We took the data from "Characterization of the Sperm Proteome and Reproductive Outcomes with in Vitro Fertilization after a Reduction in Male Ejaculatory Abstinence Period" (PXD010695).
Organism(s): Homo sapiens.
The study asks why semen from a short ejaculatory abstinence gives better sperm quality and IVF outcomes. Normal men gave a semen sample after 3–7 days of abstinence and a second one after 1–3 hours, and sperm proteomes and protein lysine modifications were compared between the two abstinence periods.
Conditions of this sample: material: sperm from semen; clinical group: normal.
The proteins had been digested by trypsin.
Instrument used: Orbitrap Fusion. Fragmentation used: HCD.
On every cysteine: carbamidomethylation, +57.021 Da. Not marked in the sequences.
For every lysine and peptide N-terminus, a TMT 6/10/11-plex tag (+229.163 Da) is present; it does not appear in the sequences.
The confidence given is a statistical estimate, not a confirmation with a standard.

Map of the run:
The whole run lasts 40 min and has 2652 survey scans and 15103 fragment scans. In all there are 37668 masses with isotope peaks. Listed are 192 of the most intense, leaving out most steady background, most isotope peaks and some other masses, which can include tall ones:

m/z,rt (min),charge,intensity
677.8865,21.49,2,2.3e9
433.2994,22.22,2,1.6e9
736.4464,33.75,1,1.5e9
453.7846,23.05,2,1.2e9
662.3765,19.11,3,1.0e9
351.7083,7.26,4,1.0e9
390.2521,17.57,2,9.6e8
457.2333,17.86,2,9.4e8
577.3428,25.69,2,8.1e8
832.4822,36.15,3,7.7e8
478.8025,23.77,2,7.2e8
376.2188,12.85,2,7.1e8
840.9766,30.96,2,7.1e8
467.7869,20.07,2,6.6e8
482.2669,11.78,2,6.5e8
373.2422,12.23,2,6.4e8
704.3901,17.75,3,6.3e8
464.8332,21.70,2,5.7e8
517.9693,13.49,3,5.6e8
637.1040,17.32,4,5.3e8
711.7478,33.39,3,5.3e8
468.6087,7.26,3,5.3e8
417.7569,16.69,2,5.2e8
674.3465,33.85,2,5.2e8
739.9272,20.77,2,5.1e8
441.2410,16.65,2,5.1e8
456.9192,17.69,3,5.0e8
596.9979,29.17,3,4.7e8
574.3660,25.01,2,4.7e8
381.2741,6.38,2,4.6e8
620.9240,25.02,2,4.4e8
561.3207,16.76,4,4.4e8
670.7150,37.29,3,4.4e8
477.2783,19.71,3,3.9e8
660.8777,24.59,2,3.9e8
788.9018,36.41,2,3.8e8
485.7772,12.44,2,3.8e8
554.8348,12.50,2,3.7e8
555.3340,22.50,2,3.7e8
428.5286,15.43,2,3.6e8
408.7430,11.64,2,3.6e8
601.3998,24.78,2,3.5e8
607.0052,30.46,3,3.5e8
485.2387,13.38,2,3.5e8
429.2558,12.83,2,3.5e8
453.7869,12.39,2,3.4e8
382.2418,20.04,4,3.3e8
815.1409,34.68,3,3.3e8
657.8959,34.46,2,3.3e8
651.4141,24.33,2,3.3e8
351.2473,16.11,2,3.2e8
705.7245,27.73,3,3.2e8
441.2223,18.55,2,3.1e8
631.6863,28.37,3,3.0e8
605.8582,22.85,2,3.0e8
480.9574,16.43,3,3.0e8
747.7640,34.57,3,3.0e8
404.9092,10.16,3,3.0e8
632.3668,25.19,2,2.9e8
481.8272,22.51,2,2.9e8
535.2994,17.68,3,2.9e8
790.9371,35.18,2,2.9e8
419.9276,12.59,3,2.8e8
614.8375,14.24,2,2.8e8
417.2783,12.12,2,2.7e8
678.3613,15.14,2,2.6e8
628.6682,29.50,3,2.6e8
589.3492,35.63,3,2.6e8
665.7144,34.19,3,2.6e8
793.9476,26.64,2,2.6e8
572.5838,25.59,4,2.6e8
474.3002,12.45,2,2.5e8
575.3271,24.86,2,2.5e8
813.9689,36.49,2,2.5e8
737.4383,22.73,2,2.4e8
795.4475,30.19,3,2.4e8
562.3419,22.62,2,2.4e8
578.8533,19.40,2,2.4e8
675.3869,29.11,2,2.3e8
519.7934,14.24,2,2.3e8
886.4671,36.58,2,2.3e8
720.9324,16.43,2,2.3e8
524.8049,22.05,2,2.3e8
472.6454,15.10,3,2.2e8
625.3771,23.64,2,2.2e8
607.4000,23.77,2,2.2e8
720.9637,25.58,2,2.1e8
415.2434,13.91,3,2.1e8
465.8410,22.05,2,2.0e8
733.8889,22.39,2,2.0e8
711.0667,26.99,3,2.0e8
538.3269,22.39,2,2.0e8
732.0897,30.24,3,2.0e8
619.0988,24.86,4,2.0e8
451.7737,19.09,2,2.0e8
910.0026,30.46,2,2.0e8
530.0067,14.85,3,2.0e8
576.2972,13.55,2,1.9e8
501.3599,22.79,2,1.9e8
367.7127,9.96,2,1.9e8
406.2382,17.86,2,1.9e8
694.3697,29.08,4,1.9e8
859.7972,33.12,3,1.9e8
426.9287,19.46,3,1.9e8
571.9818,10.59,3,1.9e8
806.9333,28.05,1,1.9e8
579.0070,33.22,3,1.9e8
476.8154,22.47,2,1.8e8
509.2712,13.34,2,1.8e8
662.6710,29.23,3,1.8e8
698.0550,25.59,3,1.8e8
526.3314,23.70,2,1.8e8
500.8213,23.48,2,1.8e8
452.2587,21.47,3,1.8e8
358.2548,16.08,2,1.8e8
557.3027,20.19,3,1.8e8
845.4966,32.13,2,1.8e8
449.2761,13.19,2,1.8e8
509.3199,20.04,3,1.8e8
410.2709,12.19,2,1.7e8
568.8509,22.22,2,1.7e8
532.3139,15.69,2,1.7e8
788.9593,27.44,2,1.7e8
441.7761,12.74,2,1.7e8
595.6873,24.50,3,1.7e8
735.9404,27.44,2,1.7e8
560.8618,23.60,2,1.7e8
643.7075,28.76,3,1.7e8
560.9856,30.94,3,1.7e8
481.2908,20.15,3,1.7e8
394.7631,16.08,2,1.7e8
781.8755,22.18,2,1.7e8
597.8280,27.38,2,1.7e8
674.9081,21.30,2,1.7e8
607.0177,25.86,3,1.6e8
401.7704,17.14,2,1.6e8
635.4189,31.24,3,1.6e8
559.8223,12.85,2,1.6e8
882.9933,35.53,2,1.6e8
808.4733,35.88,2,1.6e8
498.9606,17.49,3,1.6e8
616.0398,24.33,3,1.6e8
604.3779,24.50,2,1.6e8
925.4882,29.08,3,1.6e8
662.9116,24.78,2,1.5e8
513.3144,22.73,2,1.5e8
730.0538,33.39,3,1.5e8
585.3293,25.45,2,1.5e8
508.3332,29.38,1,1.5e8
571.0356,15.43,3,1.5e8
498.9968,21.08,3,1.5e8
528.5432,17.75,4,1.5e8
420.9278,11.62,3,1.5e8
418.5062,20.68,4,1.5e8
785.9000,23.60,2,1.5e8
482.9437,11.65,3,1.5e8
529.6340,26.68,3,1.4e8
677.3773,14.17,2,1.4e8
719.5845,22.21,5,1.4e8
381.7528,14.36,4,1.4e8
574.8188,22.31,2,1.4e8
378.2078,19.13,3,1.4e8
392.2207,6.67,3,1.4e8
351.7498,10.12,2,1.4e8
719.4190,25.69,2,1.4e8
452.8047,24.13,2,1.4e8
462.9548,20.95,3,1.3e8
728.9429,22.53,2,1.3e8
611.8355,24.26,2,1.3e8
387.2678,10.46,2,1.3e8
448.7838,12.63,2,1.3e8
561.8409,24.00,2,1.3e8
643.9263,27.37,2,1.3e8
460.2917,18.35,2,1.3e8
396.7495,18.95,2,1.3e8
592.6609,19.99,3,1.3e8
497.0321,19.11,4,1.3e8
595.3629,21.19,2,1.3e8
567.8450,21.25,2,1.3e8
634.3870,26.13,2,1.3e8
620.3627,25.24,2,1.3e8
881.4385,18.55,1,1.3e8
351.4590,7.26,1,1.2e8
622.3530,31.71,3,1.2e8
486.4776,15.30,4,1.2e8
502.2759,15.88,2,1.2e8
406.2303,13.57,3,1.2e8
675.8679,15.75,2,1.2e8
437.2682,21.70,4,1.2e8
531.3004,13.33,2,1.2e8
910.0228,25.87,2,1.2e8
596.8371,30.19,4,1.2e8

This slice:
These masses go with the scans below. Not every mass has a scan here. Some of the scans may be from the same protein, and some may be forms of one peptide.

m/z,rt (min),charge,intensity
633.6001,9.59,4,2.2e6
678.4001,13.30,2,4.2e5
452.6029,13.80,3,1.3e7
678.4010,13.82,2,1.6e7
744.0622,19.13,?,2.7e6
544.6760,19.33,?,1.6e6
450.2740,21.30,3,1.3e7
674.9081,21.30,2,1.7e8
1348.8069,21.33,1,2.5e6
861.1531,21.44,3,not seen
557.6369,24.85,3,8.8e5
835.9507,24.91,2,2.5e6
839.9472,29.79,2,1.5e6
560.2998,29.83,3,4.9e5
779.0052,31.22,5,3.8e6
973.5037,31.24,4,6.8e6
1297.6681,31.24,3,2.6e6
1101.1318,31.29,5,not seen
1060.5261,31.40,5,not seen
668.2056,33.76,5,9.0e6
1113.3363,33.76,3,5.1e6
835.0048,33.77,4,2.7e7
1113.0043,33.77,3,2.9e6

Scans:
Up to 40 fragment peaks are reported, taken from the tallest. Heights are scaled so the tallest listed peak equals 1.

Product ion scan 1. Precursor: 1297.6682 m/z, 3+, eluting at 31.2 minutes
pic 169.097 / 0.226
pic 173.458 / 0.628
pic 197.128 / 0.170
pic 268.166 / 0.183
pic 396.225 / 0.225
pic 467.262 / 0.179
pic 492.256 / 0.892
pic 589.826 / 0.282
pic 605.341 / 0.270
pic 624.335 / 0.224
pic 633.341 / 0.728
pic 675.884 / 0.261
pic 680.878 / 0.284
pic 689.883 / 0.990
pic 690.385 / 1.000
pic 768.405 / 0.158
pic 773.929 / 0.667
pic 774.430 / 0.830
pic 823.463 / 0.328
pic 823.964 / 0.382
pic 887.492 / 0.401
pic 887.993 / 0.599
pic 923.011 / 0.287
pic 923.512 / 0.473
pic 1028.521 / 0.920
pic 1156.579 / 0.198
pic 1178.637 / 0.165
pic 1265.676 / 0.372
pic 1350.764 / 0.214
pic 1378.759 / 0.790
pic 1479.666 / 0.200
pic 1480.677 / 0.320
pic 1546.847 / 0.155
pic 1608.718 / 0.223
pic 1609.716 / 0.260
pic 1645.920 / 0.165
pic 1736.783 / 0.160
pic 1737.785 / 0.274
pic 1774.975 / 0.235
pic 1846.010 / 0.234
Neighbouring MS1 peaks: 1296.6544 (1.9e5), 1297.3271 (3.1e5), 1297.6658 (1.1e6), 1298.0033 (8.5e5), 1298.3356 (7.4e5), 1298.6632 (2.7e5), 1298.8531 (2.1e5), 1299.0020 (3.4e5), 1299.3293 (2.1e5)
Ions assigned:
492.256: y4
605.341: y5
768.405: y6
1028.521: y8
1156.579: y9
1479.666: y11
1608.718: y12
1736.783: y13
1178.637: b6
589.826: b6^2
1265.676: b7
633.341: b7^2
1378.759: b8
689.883: b8^2
1546.847: b10
773.929: b10^2
1645.920: b11
823.463: b11^2
887.492: b12^2
923.011: b13^2
624.335: b7-18^2
680.878: b8-18^2
1350.764: a8
169.097: PA internal
197.128: PV internal
268.166: PAV internal
396.225: PAVQ internal
467.262: PAVQA internal
690.385: b8^2 iso1
774.430: b10^2 iso1
823.964: b11^2 iso1
887.993: b12^2 iso1
923.512: b13^2 iso1
1480.677: y11 iso1
1609.716: y12 iso1
1737.785: y13 iso1
Leading candidate: KCCGLTSLPAVQAPVIQECYQPYYLPGYR at M+1
Posterior probability: 0.95
From: Tektin-5 (TEKT5, Q96M29)

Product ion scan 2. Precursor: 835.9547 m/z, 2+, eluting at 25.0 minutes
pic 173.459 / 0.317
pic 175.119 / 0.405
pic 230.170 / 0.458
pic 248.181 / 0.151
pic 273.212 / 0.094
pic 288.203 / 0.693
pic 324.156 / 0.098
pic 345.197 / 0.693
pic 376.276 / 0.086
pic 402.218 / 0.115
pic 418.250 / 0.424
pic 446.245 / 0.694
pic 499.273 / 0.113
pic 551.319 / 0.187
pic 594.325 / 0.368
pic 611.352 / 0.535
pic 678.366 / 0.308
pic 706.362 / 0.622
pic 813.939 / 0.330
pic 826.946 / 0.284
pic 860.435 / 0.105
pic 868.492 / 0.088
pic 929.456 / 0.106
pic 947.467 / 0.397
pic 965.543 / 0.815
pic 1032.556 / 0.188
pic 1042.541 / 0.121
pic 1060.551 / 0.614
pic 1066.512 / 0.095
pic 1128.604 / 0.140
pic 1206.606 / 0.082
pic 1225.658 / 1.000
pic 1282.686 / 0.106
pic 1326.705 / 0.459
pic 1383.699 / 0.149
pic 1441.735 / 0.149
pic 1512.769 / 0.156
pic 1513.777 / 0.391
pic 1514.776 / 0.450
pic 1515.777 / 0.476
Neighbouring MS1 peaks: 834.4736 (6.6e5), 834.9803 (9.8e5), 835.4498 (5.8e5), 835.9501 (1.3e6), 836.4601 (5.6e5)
Ions assigned:
175.119: y1
288.203: y2
611.352: y5
868.492: y8
965.543: y9
1128.604: y10
1225.658: y11
1326.705: y12
345.197: b1
446.245: b2
706.362: b4
860.435: b6
947.467: b7
1060.551: b8
1383.699: b11
594.325: y5-17
929.456: b7-18
1042.541: b8-18
418.250: a2
678.366: a4
1032.556: a8
826.946: precursor-18^2
324.156: PPE internal
230.170: whole tag
Leading candidate: DTPYPGSLPPELR
Posterior probability: 0.99
From: Leucine-rich repeat-containing protein 37A2 (LRRC37A2, A6NM11) (or a close relative)

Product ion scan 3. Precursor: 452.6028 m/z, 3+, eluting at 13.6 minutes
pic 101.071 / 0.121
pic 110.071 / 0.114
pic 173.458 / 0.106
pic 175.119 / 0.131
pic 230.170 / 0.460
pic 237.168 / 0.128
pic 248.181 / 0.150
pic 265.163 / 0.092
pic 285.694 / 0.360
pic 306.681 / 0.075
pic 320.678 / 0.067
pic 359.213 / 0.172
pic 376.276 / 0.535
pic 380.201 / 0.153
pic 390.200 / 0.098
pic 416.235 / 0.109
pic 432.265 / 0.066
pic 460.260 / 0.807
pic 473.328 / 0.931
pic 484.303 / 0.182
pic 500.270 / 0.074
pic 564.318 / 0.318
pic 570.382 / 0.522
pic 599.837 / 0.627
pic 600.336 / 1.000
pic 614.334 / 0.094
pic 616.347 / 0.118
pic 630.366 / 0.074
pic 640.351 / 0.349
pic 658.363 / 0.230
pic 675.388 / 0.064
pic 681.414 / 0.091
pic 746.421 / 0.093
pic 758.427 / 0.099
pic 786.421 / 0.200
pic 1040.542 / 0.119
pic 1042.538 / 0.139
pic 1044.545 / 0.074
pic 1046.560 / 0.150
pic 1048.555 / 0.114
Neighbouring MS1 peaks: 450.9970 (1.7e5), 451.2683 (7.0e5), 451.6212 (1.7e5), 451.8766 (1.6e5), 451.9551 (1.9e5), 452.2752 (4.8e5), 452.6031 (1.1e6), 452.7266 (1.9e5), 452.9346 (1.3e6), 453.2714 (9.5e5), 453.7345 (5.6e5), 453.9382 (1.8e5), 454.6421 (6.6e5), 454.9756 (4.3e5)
Ions assigned:
376.276: y1
473.328: y2
237.168: y2^2
570.382: y3
285.694: y3^2
359.213: b1
460.260: b2
658.363: b4
786.421: b5
681.414: y4-17
640.351: b4-18
432.265: a2
630.366: a4
758.427: a5
101.071: Q immonium
230.170: whole tag
Leading candidate: ETPTQPPK
Posterior probability: 0.99
From: Leucine-rich repeat-containing protein 37A2 (LRRC37A2, A6NM11) (or a close relative)

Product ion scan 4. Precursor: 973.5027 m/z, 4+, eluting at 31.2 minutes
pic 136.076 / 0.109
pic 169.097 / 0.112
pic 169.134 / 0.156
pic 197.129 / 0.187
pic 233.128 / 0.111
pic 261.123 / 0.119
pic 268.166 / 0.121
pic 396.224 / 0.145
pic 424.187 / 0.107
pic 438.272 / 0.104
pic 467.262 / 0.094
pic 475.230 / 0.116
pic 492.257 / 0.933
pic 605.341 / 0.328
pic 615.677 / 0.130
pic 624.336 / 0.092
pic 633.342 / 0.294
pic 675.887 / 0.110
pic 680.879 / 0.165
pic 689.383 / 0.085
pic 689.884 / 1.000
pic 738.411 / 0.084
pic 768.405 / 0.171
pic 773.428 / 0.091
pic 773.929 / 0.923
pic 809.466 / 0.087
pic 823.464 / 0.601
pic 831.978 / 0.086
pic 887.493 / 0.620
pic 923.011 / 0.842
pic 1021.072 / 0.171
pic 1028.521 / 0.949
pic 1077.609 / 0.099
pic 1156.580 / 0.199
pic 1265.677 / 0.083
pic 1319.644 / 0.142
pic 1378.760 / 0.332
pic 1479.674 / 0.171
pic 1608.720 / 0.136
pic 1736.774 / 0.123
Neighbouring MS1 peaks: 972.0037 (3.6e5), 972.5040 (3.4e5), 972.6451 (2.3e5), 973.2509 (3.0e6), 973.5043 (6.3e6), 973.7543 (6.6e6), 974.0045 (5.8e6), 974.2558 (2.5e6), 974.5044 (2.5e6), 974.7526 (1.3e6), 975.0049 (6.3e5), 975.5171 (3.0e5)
Ions assigned:
492.257: y4
605.341: y5
768.405: y6
1028.521: y8
1156.580: y9
1319.644: y10
1479.674: y11
1608.720: y12
1736.774: y13
1265.677: b7
633.342: b7^2
1378.760: b8
689.884: b8^2
738.411: b9^2
773.929: b10^2
823.464: b11^2
887.493: b12^2
923.011: b13^2
1021.072: b15^2
475.230: y4-17
624.336: b7-18^2
680.879: b8-18^2
169.097: PA internal
169.134: PV-28 internal
197.129: PV internal
233.128: PY-28 internal
261.123: PY internal
268.166: PAV internal
396.224: PAVQ internal
424.187: PYY internal
438.272: PVIQ internal
467.262: PAVQA internal
136.076: Y immonium
Leading candidate: KCCGLTSLPAVQAPVIQECYQPYYLPGYR at M+1
Posterior probability: 0.99
From: Tektin-5 (TEKT5, Q96M29)

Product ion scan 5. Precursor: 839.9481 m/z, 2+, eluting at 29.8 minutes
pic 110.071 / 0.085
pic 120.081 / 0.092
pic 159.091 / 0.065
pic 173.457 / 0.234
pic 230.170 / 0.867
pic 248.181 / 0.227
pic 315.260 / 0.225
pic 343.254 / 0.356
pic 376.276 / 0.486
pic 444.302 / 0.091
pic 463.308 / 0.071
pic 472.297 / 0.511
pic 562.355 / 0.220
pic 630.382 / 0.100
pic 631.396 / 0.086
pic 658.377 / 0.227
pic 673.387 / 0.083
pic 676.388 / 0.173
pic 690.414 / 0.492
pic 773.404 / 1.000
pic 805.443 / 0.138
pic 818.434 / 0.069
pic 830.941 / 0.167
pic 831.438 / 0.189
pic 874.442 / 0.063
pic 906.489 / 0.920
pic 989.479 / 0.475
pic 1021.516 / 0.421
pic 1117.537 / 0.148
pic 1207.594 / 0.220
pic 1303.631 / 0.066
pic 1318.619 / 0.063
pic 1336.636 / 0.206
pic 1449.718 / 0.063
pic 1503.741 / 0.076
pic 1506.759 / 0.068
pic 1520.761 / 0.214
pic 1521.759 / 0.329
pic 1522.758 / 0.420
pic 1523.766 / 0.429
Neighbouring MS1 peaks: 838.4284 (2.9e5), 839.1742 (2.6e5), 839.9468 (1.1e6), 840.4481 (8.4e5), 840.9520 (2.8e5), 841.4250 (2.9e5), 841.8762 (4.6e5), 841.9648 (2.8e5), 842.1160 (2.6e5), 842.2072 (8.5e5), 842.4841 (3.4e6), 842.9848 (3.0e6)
Ions assigned:
376.276: y1
562.355: y2
690.414: y3
805.443: y4
906.489: y5
1021.516: y6
1207.594: y7
1336.636: y8
343.254: b1
472.297: b2
658.377: b3
773.404: b4
989.479: b6
1117.537: b7
673.387: y3-17
1318.619: y8-18
315.260: a1
444.302: a2
630.382: a3
830.941: precursor-18^2
831.438: precursor-17^2
159.091: W immonium
230.170: whole tag
Leading candidate: IEWDTDQWK
Posterior probability: 0.99
From: Leucine-rich repeat-containing protein 37A2 (LRRC37A2, A6NM11) (or a close relative)

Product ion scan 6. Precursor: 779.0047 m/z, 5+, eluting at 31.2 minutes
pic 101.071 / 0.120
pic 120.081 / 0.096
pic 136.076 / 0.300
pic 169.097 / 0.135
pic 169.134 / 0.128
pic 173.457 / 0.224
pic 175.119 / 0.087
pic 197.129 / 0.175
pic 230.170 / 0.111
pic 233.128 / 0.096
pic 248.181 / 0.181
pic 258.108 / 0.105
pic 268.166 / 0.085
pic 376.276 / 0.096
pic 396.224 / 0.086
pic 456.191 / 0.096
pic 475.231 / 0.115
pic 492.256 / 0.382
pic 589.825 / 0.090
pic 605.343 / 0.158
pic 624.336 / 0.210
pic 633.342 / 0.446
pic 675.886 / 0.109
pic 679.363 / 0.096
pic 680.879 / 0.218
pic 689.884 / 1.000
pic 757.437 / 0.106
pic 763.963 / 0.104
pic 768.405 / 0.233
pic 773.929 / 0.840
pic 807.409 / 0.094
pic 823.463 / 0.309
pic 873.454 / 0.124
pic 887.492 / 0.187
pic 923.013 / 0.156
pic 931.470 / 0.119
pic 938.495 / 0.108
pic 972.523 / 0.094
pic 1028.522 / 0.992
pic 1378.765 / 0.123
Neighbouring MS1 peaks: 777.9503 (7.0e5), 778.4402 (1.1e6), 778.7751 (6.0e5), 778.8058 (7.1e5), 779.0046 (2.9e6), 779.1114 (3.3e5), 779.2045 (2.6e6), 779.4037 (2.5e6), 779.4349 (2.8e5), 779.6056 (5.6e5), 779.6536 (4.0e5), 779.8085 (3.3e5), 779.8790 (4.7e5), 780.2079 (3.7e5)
Ions assigned:
175.119: y1
492.256: y4
605.343: y5
768.405: y6
931.470: y7
1028.522: y8
589.825: b6^2
633.342: b7^2
1378.765: b8
689.884: b8^2
773.929: b10^2
823.463: b11^2
887.492: b12^2
923.013: b13^2
475.231: y4-17
624.336: b7-18^2
680.879: b8-18^2
169.097: PA internal
169.134: PV-28 internal
197.129: PV internal
258.108: QE internal
268.166: PAV internal
396.224: PAVQ internal
101.071: Q immonium
136.076: Y immonium
230.170: whole tag
Leading candidate: KCCGLTSLPAVQAPVIQECYQPYYLPGYR at M+1
Posterior probability: 0.90
From: Tektin-5 (TEKT5, Q96M29)

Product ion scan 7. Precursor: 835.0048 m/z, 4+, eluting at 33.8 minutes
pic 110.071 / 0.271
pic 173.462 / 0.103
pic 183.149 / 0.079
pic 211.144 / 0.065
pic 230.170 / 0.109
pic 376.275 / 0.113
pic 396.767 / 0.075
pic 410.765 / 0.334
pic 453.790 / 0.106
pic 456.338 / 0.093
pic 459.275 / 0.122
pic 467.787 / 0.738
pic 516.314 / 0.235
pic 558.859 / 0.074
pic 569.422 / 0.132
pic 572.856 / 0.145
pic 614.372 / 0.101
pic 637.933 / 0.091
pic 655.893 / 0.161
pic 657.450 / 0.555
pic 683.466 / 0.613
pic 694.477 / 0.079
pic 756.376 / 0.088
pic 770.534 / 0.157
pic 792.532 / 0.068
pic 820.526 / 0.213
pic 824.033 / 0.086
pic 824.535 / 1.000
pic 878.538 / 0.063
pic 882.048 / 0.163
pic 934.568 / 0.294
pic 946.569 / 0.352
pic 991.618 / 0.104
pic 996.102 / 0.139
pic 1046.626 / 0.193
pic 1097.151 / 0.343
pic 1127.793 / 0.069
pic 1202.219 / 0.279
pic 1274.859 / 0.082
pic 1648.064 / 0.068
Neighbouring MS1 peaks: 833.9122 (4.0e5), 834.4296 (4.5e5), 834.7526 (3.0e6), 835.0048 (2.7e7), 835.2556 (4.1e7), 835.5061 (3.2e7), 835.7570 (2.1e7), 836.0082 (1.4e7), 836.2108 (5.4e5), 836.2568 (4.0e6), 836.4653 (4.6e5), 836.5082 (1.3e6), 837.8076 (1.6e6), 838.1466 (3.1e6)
Ions assigned:
376.275: y1
657.450: y4
770.534: y5
1127.793: y6
1274.859: y7
637.933: y7^2
694.477: y8^2
1648.064: y10
824.535: y10^2
882.048: y11^2
946.569: y12^2
996.102: y13^2
1046.626: y14^2
1097.151: y15^2
1202.219: y17^2
456.338: b2
569.422: b3
683.466: b4
820.526: b5
410.765: b5^2
934.568: b6
467.787: b6^2
516.314: b7^2
572.856: b8^2
459.275: b6-17^2
614.372: b9-18^2
792.532: a5
183.149: PL-28 internal
211.144: PL internal
878.538: PYLFK internal
991.618: PYLFKL internal
110.071: H immonium
230.170: whole tag
Leading candidate: LILNHNPLTTVEDPYLFKLPALK
Posterior probability: 0.99
From: Leucine-rich repeat-containing protein 37A2 (LRRC37A2, A6NM11) (or a close relative)

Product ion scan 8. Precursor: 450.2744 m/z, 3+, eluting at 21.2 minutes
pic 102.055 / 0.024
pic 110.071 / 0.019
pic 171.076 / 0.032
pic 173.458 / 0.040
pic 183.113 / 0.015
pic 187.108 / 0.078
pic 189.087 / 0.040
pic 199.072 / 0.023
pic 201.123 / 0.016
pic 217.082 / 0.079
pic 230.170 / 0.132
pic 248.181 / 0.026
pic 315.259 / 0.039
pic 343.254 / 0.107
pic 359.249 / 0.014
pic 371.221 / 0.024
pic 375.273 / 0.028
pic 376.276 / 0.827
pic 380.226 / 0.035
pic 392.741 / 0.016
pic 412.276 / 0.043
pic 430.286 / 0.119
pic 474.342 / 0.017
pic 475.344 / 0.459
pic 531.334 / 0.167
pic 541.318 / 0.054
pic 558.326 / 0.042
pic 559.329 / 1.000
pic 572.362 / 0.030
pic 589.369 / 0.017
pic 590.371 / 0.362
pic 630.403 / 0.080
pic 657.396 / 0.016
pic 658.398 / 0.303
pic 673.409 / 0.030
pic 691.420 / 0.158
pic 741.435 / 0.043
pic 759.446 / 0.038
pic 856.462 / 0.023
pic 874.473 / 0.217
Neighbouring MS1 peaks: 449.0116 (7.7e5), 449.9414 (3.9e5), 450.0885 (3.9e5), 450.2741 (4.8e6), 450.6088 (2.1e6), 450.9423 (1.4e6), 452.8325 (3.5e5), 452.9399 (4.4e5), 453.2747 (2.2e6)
Ions assigned:
376.276: y1
475.344: y2
590.371: y3
691.420: y4
343.254: b1
430.286: b2
559.329: b3
658.398: b4
759.446: b5
874.473: b6
359.249: y1-17
572.362: y3-18
673.409: y4-18
412.276: b2-18
541.318: b3-18
741.435: b5-18
856.462: b6-18
315.259: a1
531.334: a3
630.403: a4
183.113: VT-18 internal
189.087: SE-28 internal
199.072: SE-18 internal
201.123: VT internal
217.082: SE internal
102.055: E immonium
230.170: whole tag
Leading candidate: ISEVTDVK
Posterior probability: 0.99
From: Tektin-5 (TEKT5, Q96M29)

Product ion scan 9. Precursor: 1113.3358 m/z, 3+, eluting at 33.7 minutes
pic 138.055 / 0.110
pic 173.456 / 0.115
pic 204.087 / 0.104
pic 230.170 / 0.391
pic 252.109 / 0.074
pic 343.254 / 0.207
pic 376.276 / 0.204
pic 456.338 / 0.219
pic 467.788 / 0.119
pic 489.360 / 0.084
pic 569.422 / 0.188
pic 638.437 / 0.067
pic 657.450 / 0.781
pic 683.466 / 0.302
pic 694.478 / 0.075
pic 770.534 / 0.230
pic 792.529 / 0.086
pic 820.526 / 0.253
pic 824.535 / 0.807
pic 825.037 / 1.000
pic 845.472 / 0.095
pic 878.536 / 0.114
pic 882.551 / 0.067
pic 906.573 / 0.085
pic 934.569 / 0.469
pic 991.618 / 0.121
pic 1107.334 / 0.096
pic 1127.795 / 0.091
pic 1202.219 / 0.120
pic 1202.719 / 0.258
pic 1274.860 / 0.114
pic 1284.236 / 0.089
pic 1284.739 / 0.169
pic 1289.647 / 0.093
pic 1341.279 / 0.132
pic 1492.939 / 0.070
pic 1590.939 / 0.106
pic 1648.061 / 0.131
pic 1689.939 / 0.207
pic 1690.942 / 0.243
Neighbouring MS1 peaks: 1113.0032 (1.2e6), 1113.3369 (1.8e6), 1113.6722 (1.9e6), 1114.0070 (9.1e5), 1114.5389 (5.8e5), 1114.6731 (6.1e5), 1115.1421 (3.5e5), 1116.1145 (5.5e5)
Ions assigned:
376.276: y1
489.360: y2
657.450: y4
770.534: y5
1127.795: y6
1274.860: y7
694.478: y8^2
1648.061: y10
824.535: y10^2
1202.219: y17^2
343.254: b1
456.338: b2
569.422: b3
683.466: b4
820.526: b5
934.569: b6
467.788: b6^2
1689.939: b13
845.472: b13^2
1284.236: b18^2
792.529: a5
906.573: a6
1107.334: precursor-17^3
252.109: NH internal
878.536: PYLFK internal
991.618: PYLFKL internal
230.170: whole tag
825.037: y10^2 iso1
1202.719: y17^2 iso1
1284.739: b18^2 iso1
1690.942: b13 iso1
Leading candidate: LILNHNPLTTVEDPYLFKLPALK at M+1
Posterior probability: 0.99
From: Leucine-rich repeat-containing protein 37A2 (LRRC37A2, A6NM11) (or a close relative)

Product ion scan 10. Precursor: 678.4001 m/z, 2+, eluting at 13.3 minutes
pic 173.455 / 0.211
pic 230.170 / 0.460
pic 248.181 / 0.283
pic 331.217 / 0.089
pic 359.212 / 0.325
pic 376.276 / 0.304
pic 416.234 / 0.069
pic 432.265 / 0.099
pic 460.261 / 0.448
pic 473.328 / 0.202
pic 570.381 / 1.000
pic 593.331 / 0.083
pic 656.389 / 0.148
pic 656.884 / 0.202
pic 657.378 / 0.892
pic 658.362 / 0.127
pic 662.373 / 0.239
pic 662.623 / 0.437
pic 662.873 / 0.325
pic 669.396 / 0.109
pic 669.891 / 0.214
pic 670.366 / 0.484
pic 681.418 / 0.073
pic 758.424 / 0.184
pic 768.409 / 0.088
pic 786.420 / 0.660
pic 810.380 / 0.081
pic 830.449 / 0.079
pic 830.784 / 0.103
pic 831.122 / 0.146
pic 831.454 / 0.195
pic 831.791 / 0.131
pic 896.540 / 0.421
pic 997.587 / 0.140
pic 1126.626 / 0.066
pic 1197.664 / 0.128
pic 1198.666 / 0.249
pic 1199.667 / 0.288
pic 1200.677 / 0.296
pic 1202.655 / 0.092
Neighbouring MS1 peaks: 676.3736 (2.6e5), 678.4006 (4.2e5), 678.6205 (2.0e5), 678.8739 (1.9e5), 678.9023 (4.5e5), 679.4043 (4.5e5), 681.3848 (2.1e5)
Same neutral mass as scan 3, at another charge and at about the same time. Shared peaks include that scan's b1, b2, b4, b5, y1, y2 and y3.
Ions assigned:
376.276: y1
473.328: y2
570.381: y3
896.540: y6
997.587: y7
359.212: b1
460.261: b2
658.362: b4
786.420: b5
681.418: y4-17
768.409: b5-18
331.217: a1
432.265: a2
758.424: a5
669.396: precursor-18^2
669.891: precursor-17^2
230.170: whole tag
Leading candidate: ETPTQPPK
Posterior probability: 0.99
From: Leucine-rich repeat-containing protein 37A2 (LRRC37A2, A6NM11) (or a close relative)

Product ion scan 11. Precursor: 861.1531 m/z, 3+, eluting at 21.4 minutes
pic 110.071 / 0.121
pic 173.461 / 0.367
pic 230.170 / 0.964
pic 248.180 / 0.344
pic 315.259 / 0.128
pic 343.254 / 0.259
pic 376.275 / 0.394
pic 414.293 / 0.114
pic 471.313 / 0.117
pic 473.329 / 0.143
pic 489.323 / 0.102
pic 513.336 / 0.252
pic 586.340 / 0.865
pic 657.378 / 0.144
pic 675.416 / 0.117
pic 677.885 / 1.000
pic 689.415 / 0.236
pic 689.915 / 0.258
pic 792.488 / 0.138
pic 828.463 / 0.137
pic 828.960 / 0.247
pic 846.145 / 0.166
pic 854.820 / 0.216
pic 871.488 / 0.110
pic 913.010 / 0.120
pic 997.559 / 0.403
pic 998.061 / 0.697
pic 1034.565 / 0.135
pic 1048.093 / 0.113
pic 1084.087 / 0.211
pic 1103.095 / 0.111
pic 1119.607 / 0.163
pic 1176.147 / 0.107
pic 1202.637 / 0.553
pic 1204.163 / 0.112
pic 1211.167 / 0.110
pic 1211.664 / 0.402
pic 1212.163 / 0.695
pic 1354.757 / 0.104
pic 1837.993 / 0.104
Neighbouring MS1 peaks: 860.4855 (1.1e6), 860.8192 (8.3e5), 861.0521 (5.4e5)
Ions assigned:
376.275: y1
513.336: y2
871.488: y5
1202.637: y8
997.559: y13^2
343.254: b1
414.293: b2
471.313: b3
586.340: b4
657.378: b5
689.415: b9^2
315.259: a1
854.820: precursor-17^3
110.071: H immonium
230.170: whole tag
689.915: b9^2 iso1
998.061: y13^2 iso1
Leading candidate: LAGN[+0.9840]AVYTKPSFTQEHK at M+2
Posterior probability: 0.90
From: Leucine-rich repeat-containing protein 37A2 (LRRC37A2, A6NM11) (or a close relative)

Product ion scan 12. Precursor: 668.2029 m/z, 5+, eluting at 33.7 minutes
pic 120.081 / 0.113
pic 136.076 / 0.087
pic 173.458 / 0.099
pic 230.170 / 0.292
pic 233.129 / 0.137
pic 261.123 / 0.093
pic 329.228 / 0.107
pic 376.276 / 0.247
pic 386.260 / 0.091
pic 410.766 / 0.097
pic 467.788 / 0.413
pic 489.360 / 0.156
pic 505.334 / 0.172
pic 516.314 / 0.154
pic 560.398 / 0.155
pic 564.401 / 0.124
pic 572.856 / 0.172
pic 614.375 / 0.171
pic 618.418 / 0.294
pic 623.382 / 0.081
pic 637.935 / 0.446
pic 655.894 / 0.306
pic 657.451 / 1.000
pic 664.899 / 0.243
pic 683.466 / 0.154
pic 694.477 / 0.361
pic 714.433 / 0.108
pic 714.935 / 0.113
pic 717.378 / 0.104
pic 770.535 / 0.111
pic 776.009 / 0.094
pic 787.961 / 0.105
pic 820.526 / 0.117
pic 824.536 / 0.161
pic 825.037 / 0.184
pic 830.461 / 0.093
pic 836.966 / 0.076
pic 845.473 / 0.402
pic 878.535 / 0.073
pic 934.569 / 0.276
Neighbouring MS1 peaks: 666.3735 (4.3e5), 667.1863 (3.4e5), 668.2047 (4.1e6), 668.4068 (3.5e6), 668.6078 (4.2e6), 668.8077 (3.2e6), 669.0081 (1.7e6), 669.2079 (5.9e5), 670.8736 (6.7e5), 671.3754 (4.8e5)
The same neutral mass as scan 7, at another charge and at about the same time. Shared peaks include that scan's b7^2, b8^2, y1, y4, y5, y7^2, y8^2 and y10^2.
Ions assigned:
376.276: y1
489.360: y2
560.398: y3
657.451: y4
329.228: y4^2
770.535: y5
564.401: y6^2
637.935: y7^2
694.477: y8^2
776.009: y9^2
824.536: y10^2
683.466: b4
820.526: b5
410.766: b5^2
934.569: b6
467.788: b6^2
516.314: b7^2
572.856: b8^2
623.382: b9^2
787.961: b12^2
845.473: b13^2
614.375: b9-18^2
664.899: b10-18^2
714.433: b11-18^2
836.966: b13-17^2
233.129: PY-28 internal
261.123: PY internal
505.334: FK internal
618.418: LFK internal
878.535: PYLFK internal
120.081: F immonium
136.076: Y immonium
230.170: whole tag
714.935: b11-18^2 iso1
825.037: y10^2 iso1
Leading candidate: LILNHNPLTTVEDPYLFKLPALK
Posterior probability: 0.99
From: Leucine-rich repeat-containing protein 37A2 (LRRC37A2, A6NM11) (or a close relative)

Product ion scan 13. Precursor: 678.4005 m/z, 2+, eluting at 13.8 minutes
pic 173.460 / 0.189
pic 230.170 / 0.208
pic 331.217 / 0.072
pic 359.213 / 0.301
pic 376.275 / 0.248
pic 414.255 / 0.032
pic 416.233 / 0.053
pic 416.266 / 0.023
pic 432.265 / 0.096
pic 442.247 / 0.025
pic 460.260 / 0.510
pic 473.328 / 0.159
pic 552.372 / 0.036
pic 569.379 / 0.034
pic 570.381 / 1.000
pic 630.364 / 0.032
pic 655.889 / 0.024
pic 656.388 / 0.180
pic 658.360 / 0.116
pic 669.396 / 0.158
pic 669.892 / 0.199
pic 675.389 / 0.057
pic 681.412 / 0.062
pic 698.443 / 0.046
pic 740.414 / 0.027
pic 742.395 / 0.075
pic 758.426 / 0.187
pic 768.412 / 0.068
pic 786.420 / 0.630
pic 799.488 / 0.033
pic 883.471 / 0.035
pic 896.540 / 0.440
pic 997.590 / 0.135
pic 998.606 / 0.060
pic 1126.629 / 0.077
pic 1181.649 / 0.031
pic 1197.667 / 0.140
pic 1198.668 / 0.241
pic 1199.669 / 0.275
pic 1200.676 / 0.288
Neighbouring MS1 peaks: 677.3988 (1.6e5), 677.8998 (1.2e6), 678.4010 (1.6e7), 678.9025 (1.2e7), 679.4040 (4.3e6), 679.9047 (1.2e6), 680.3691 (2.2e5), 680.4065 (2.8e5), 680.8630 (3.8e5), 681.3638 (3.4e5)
Same neutral mass as scan 3, at another charge and at about the same time. Shared peaks include that scan's b1, b2, b4, b5, y1, y2 and y3.
Ions assigned:
376.275: y1
473.328: y2
570.381: y3
698.443: y4
799.488: y5
896.540: y6
997.590: y7
359.213: b1
460.260: b2
658.360: b4
786.420: b5
883.471: b6
552.372: y3-18
681.412: y4-17
442.247: b2-18
768.412: b5-18
331.217: a1
432.265: a2
630.364: a4
758.426: a5
669.396: precursor-18^2
669.892: precursor-17^2
230.170: whole tag
Leading candidate: ETPTQPPK
Posterior probability: 0.99
From: Leucine-rich repeat-containing protein 37A2 (LRRC37A2, A6NM11) (or a close relative)

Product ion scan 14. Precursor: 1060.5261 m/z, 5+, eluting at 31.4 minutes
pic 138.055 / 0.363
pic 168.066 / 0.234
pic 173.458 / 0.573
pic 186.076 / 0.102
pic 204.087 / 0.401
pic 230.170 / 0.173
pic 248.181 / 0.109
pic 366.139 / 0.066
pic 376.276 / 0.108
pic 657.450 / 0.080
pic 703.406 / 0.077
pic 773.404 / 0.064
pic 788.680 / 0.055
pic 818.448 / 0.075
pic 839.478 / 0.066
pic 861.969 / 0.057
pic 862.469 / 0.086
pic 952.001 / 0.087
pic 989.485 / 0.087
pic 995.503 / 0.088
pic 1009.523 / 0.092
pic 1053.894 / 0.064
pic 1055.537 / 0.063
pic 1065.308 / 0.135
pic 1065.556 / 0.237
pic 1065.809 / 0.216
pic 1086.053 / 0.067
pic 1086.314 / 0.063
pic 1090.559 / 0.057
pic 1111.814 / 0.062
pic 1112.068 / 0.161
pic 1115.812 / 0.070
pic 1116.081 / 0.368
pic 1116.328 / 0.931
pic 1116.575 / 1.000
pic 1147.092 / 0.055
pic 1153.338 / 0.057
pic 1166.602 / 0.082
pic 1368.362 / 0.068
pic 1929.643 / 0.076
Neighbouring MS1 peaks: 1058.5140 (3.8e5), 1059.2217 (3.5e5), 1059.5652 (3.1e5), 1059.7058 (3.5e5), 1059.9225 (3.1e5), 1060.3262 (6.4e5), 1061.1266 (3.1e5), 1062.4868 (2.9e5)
Ions assigned:
376.276: y1
703.406: y8^2
818.448: y10^2
861.969: y11^2
773.404: b4
989.485: b6
952.001: b11^2
1090.559: b13^2
1147.092: b14^2
138.055: HexNAc fragment
168.066: HexNAc-2H2O
186.076: HexNAc-H2O
204.087: HexNAc
366.139: HexHexNAc
1065.308: Y0^4
1116.081: Y1^4
230.170: whole tag
862.469: y11^2 iso1
1065.556: Y0^4 iso1
1065.809: Y0^4 iso2
1116.328: Y1^4 iso1
1116.575: Y1^4 iso2
Leading candidate: IEWDTDQWKIENYINESTEAQSEQKEK plus an N-glycan near 1038 Da; its composition is open, taking the precursor as the M+2 isotope peak
Posterior probability: 0.90
From: Leucine-rich repeat-containing protein 37A2 (LRRC37A2, A6NM11) (or a close relative)

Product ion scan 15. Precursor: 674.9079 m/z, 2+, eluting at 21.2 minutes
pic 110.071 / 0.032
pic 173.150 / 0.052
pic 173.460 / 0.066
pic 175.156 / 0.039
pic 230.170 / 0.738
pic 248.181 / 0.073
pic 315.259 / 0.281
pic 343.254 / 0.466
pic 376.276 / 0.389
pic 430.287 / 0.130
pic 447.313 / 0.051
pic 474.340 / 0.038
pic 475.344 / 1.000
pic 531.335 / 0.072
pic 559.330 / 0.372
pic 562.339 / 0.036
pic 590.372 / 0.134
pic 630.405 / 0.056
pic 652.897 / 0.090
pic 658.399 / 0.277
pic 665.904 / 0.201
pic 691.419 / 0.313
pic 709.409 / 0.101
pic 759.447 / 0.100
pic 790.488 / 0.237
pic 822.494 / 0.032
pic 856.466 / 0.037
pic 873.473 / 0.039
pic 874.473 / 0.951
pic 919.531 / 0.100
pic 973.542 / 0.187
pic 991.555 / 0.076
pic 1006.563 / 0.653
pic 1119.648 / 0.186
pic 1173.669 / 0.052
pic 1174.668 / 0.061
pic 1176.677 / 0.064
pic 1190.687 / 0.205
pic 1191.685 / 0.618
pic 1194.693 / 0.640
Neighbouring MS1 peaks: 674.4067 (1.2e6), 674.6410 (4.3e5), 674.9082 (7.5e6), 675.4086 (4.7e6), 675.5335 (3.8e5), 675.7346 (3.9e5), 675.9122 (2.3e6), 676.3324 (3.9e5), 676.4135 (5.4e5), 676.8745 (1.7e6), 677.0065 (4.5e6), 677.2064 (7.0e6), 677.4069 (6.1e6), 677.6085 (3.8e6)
The same neutral mass as scan 8, at another charge and at about the same time. The peaks in common include that scan's b3, b4, b5, b6, y1, y2, y3 and y4.
Ions assigned:
376.276: y1
475.344: y2
590.372: y3
691.419: y4
790.488: y5
919.531: y6
1006.563: y7
343.254: b1
430.287: b2
559.330: b3
658.399: b4
759.447: b5
874.473: b6
973.542: b7
856.466: b6-18
315.259: a1
531.335: a3
630.405: a4
665.904: precursor-18^2
230.170: whole tag
Leading candidate: ISEVTDVK
Posterior probability: 0.99
From: Tektin-5 (TEKT5, Q96M29)

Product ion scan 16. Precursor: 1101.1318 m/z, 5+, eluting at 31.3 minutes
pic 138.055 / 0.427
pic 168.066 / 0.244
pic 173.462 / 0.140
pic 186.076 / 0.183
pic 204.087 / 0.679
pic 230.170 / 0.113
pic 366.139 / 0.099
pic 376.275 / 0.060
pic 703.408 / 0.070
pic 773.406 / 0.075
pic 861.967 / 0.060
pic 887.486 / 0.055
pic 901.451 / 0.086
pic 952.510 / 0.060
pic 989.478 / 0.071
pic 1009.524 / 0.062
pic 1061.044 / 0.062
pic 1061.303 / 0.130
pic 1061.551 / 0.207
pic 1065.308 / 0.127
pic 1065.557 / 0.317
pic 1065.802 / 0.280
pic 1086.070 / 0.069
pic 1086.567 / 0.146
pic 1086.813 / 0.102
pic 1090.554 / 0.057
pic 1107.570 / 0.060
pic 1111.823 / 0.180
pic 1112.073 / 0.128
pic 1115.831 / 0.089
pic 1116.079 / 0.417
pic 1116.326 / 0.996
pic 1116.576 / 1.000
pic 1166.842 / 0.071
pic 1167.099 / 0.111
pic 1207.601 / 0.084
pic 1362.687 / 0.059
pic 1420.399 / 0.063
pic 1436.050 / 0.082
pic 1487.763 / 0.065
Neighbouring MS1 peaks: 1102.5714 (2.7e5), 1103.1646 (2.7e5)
Ions assigned:
376.275: y1
703.408: y8^2
861.967: y11^2
773.406: b4
989.478: b6
887.486: b10^2
1090.554: b13^2
1362.687: b18^2
138.055: HexNAc fragment
168.066: HexNAc-2H2O
186.076: HexNAc-H2O
204.087: HexNAc
366.139: HexHexNAc
1065.308: Y0^4
1116.079: Y1^4
1166.842: Y2^4
1487.763: Y1^3
230.170: whole tag
1065.557: Y0^4 iso1
1065.802: Y0^4 iso2
1116.326: Y1^4 iso1
1116.576: Y1^4 iso2
1167.099: Y2^4 iso1
Leading candidate: IEWDTDQWKIENYINESTEAQSEQKEK carrying about 1241 Da of N-glycan of unsettled composition, taking the precursor as the M+2 isotope peak
Posterior probability: 0.90
From: Leucine-rich repeat-containing protein 37A2 (LRRC37A2, A6NM11) (or a close relative)

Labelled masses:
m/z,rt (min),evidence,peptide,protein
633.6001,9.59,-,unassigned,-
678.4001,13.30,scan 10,ETPTQPPK,LRRC37A2 (or a close relative)
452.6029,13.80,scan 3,ETPTQPPK,LRRC37A2 (or a close relative)
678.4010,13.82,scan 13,ETPTQPPK,LRRC37A2 (or a close relative)
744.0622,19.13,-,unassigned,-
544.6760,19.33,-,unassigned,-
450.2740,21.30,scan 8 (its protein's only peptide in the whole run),ISEVTDVK,TEKT5 (rests on one peptide)
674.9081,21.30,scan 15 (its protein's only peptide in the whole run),ISEVTDVK,TEKT5 (rests on one peptide)
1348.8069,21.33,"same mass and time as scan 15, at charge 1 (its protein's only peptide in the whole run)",ISEVTDVK,TEKT5 (rests on one peptide)
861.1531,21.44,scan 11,LAGN[+0.9840]AVYTKPSFTQEHK at M+2,LRRC37A2 (or a close relative)
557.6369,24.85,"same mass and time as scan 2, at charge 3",DTPYPGSLPPELR,LRRC37A2 (or a close relative)
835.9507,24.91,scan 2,DTPYPGSLPPELR,LRRC37A2 (or a close relative)
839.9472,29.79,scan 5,IEWDTDQWK,LRRC37A2 (or a close relative)
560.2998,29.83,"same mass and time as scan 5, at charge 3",IEWDTDQWK,LRRC37A2 (or a close relative)
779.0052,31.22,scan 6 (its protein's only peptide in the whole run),KCCGLTSLPAVQAPVIQECYQPYYLPGYR at M+1,TEKT5 (rests on one peptide)
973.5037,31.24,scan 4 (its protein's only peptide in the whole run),KCCGLTSLPAVQAPVIQECYQPYYLPGYR at M+1,TEKT5 (rests on one peptide)
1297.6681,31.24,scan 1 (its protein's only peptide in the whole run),KCCGLTSLPAVQAPVIQECYQPYYLPGYR at M+1,TEKT5 (rests on one peptide)
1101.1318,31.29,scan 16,"IEWDTDQWKIENYINESTEAQSEQKEK plus an N-glycan near 1241 Da; its composition is open, taking the precursor as the M+2 isotope peak",LRRC37A2 (or a close relative)
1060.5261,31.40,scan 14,"IEWDTDQWKIENYINESTEAQSEQKEK carrying about 1038 Da of N-glycan of unsettled composition, taking the precursor as the M+2 isotope peak",LRRC37A2 (or a close relative)
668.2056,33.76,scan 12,LILNHNPLTTVEDPYLFKLPALK,LRRC37A2 (or a close relative)
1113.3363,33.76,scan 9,LILNHNPLTTVEDPYLFKLPALK at M+1,LRRC37A2 (or a close relative)
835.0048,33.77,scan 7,LILNHNPLTTVEDPYLFKLPALK,LRRC37A2 (or a close relative)
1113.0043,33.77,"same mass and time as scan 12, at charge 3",LILNHNPLTTVEDPYLFKLPALK,LRRC37A2 (or a close relative)

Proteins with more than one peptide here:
- Scans 1, 4, 6, 8 and 15: 2 peptides of Tektin-5 (TEKT5, Q96M29). These scans cover residues 17-45 and 346-353 of its 485 residues.
- Scans 2, 3, 5, 7, 9, 10, 11, 12, 13, 14 and 16: 6 peptides of Leucine-rich repeat-containing protein 37A2 (LRRC37A2, A6NM11). These scans cover residues 188-200, 569-576, 969-991, 1226-1242 and 1539-1565 of its 1700 residues. Each could also come from a close relative.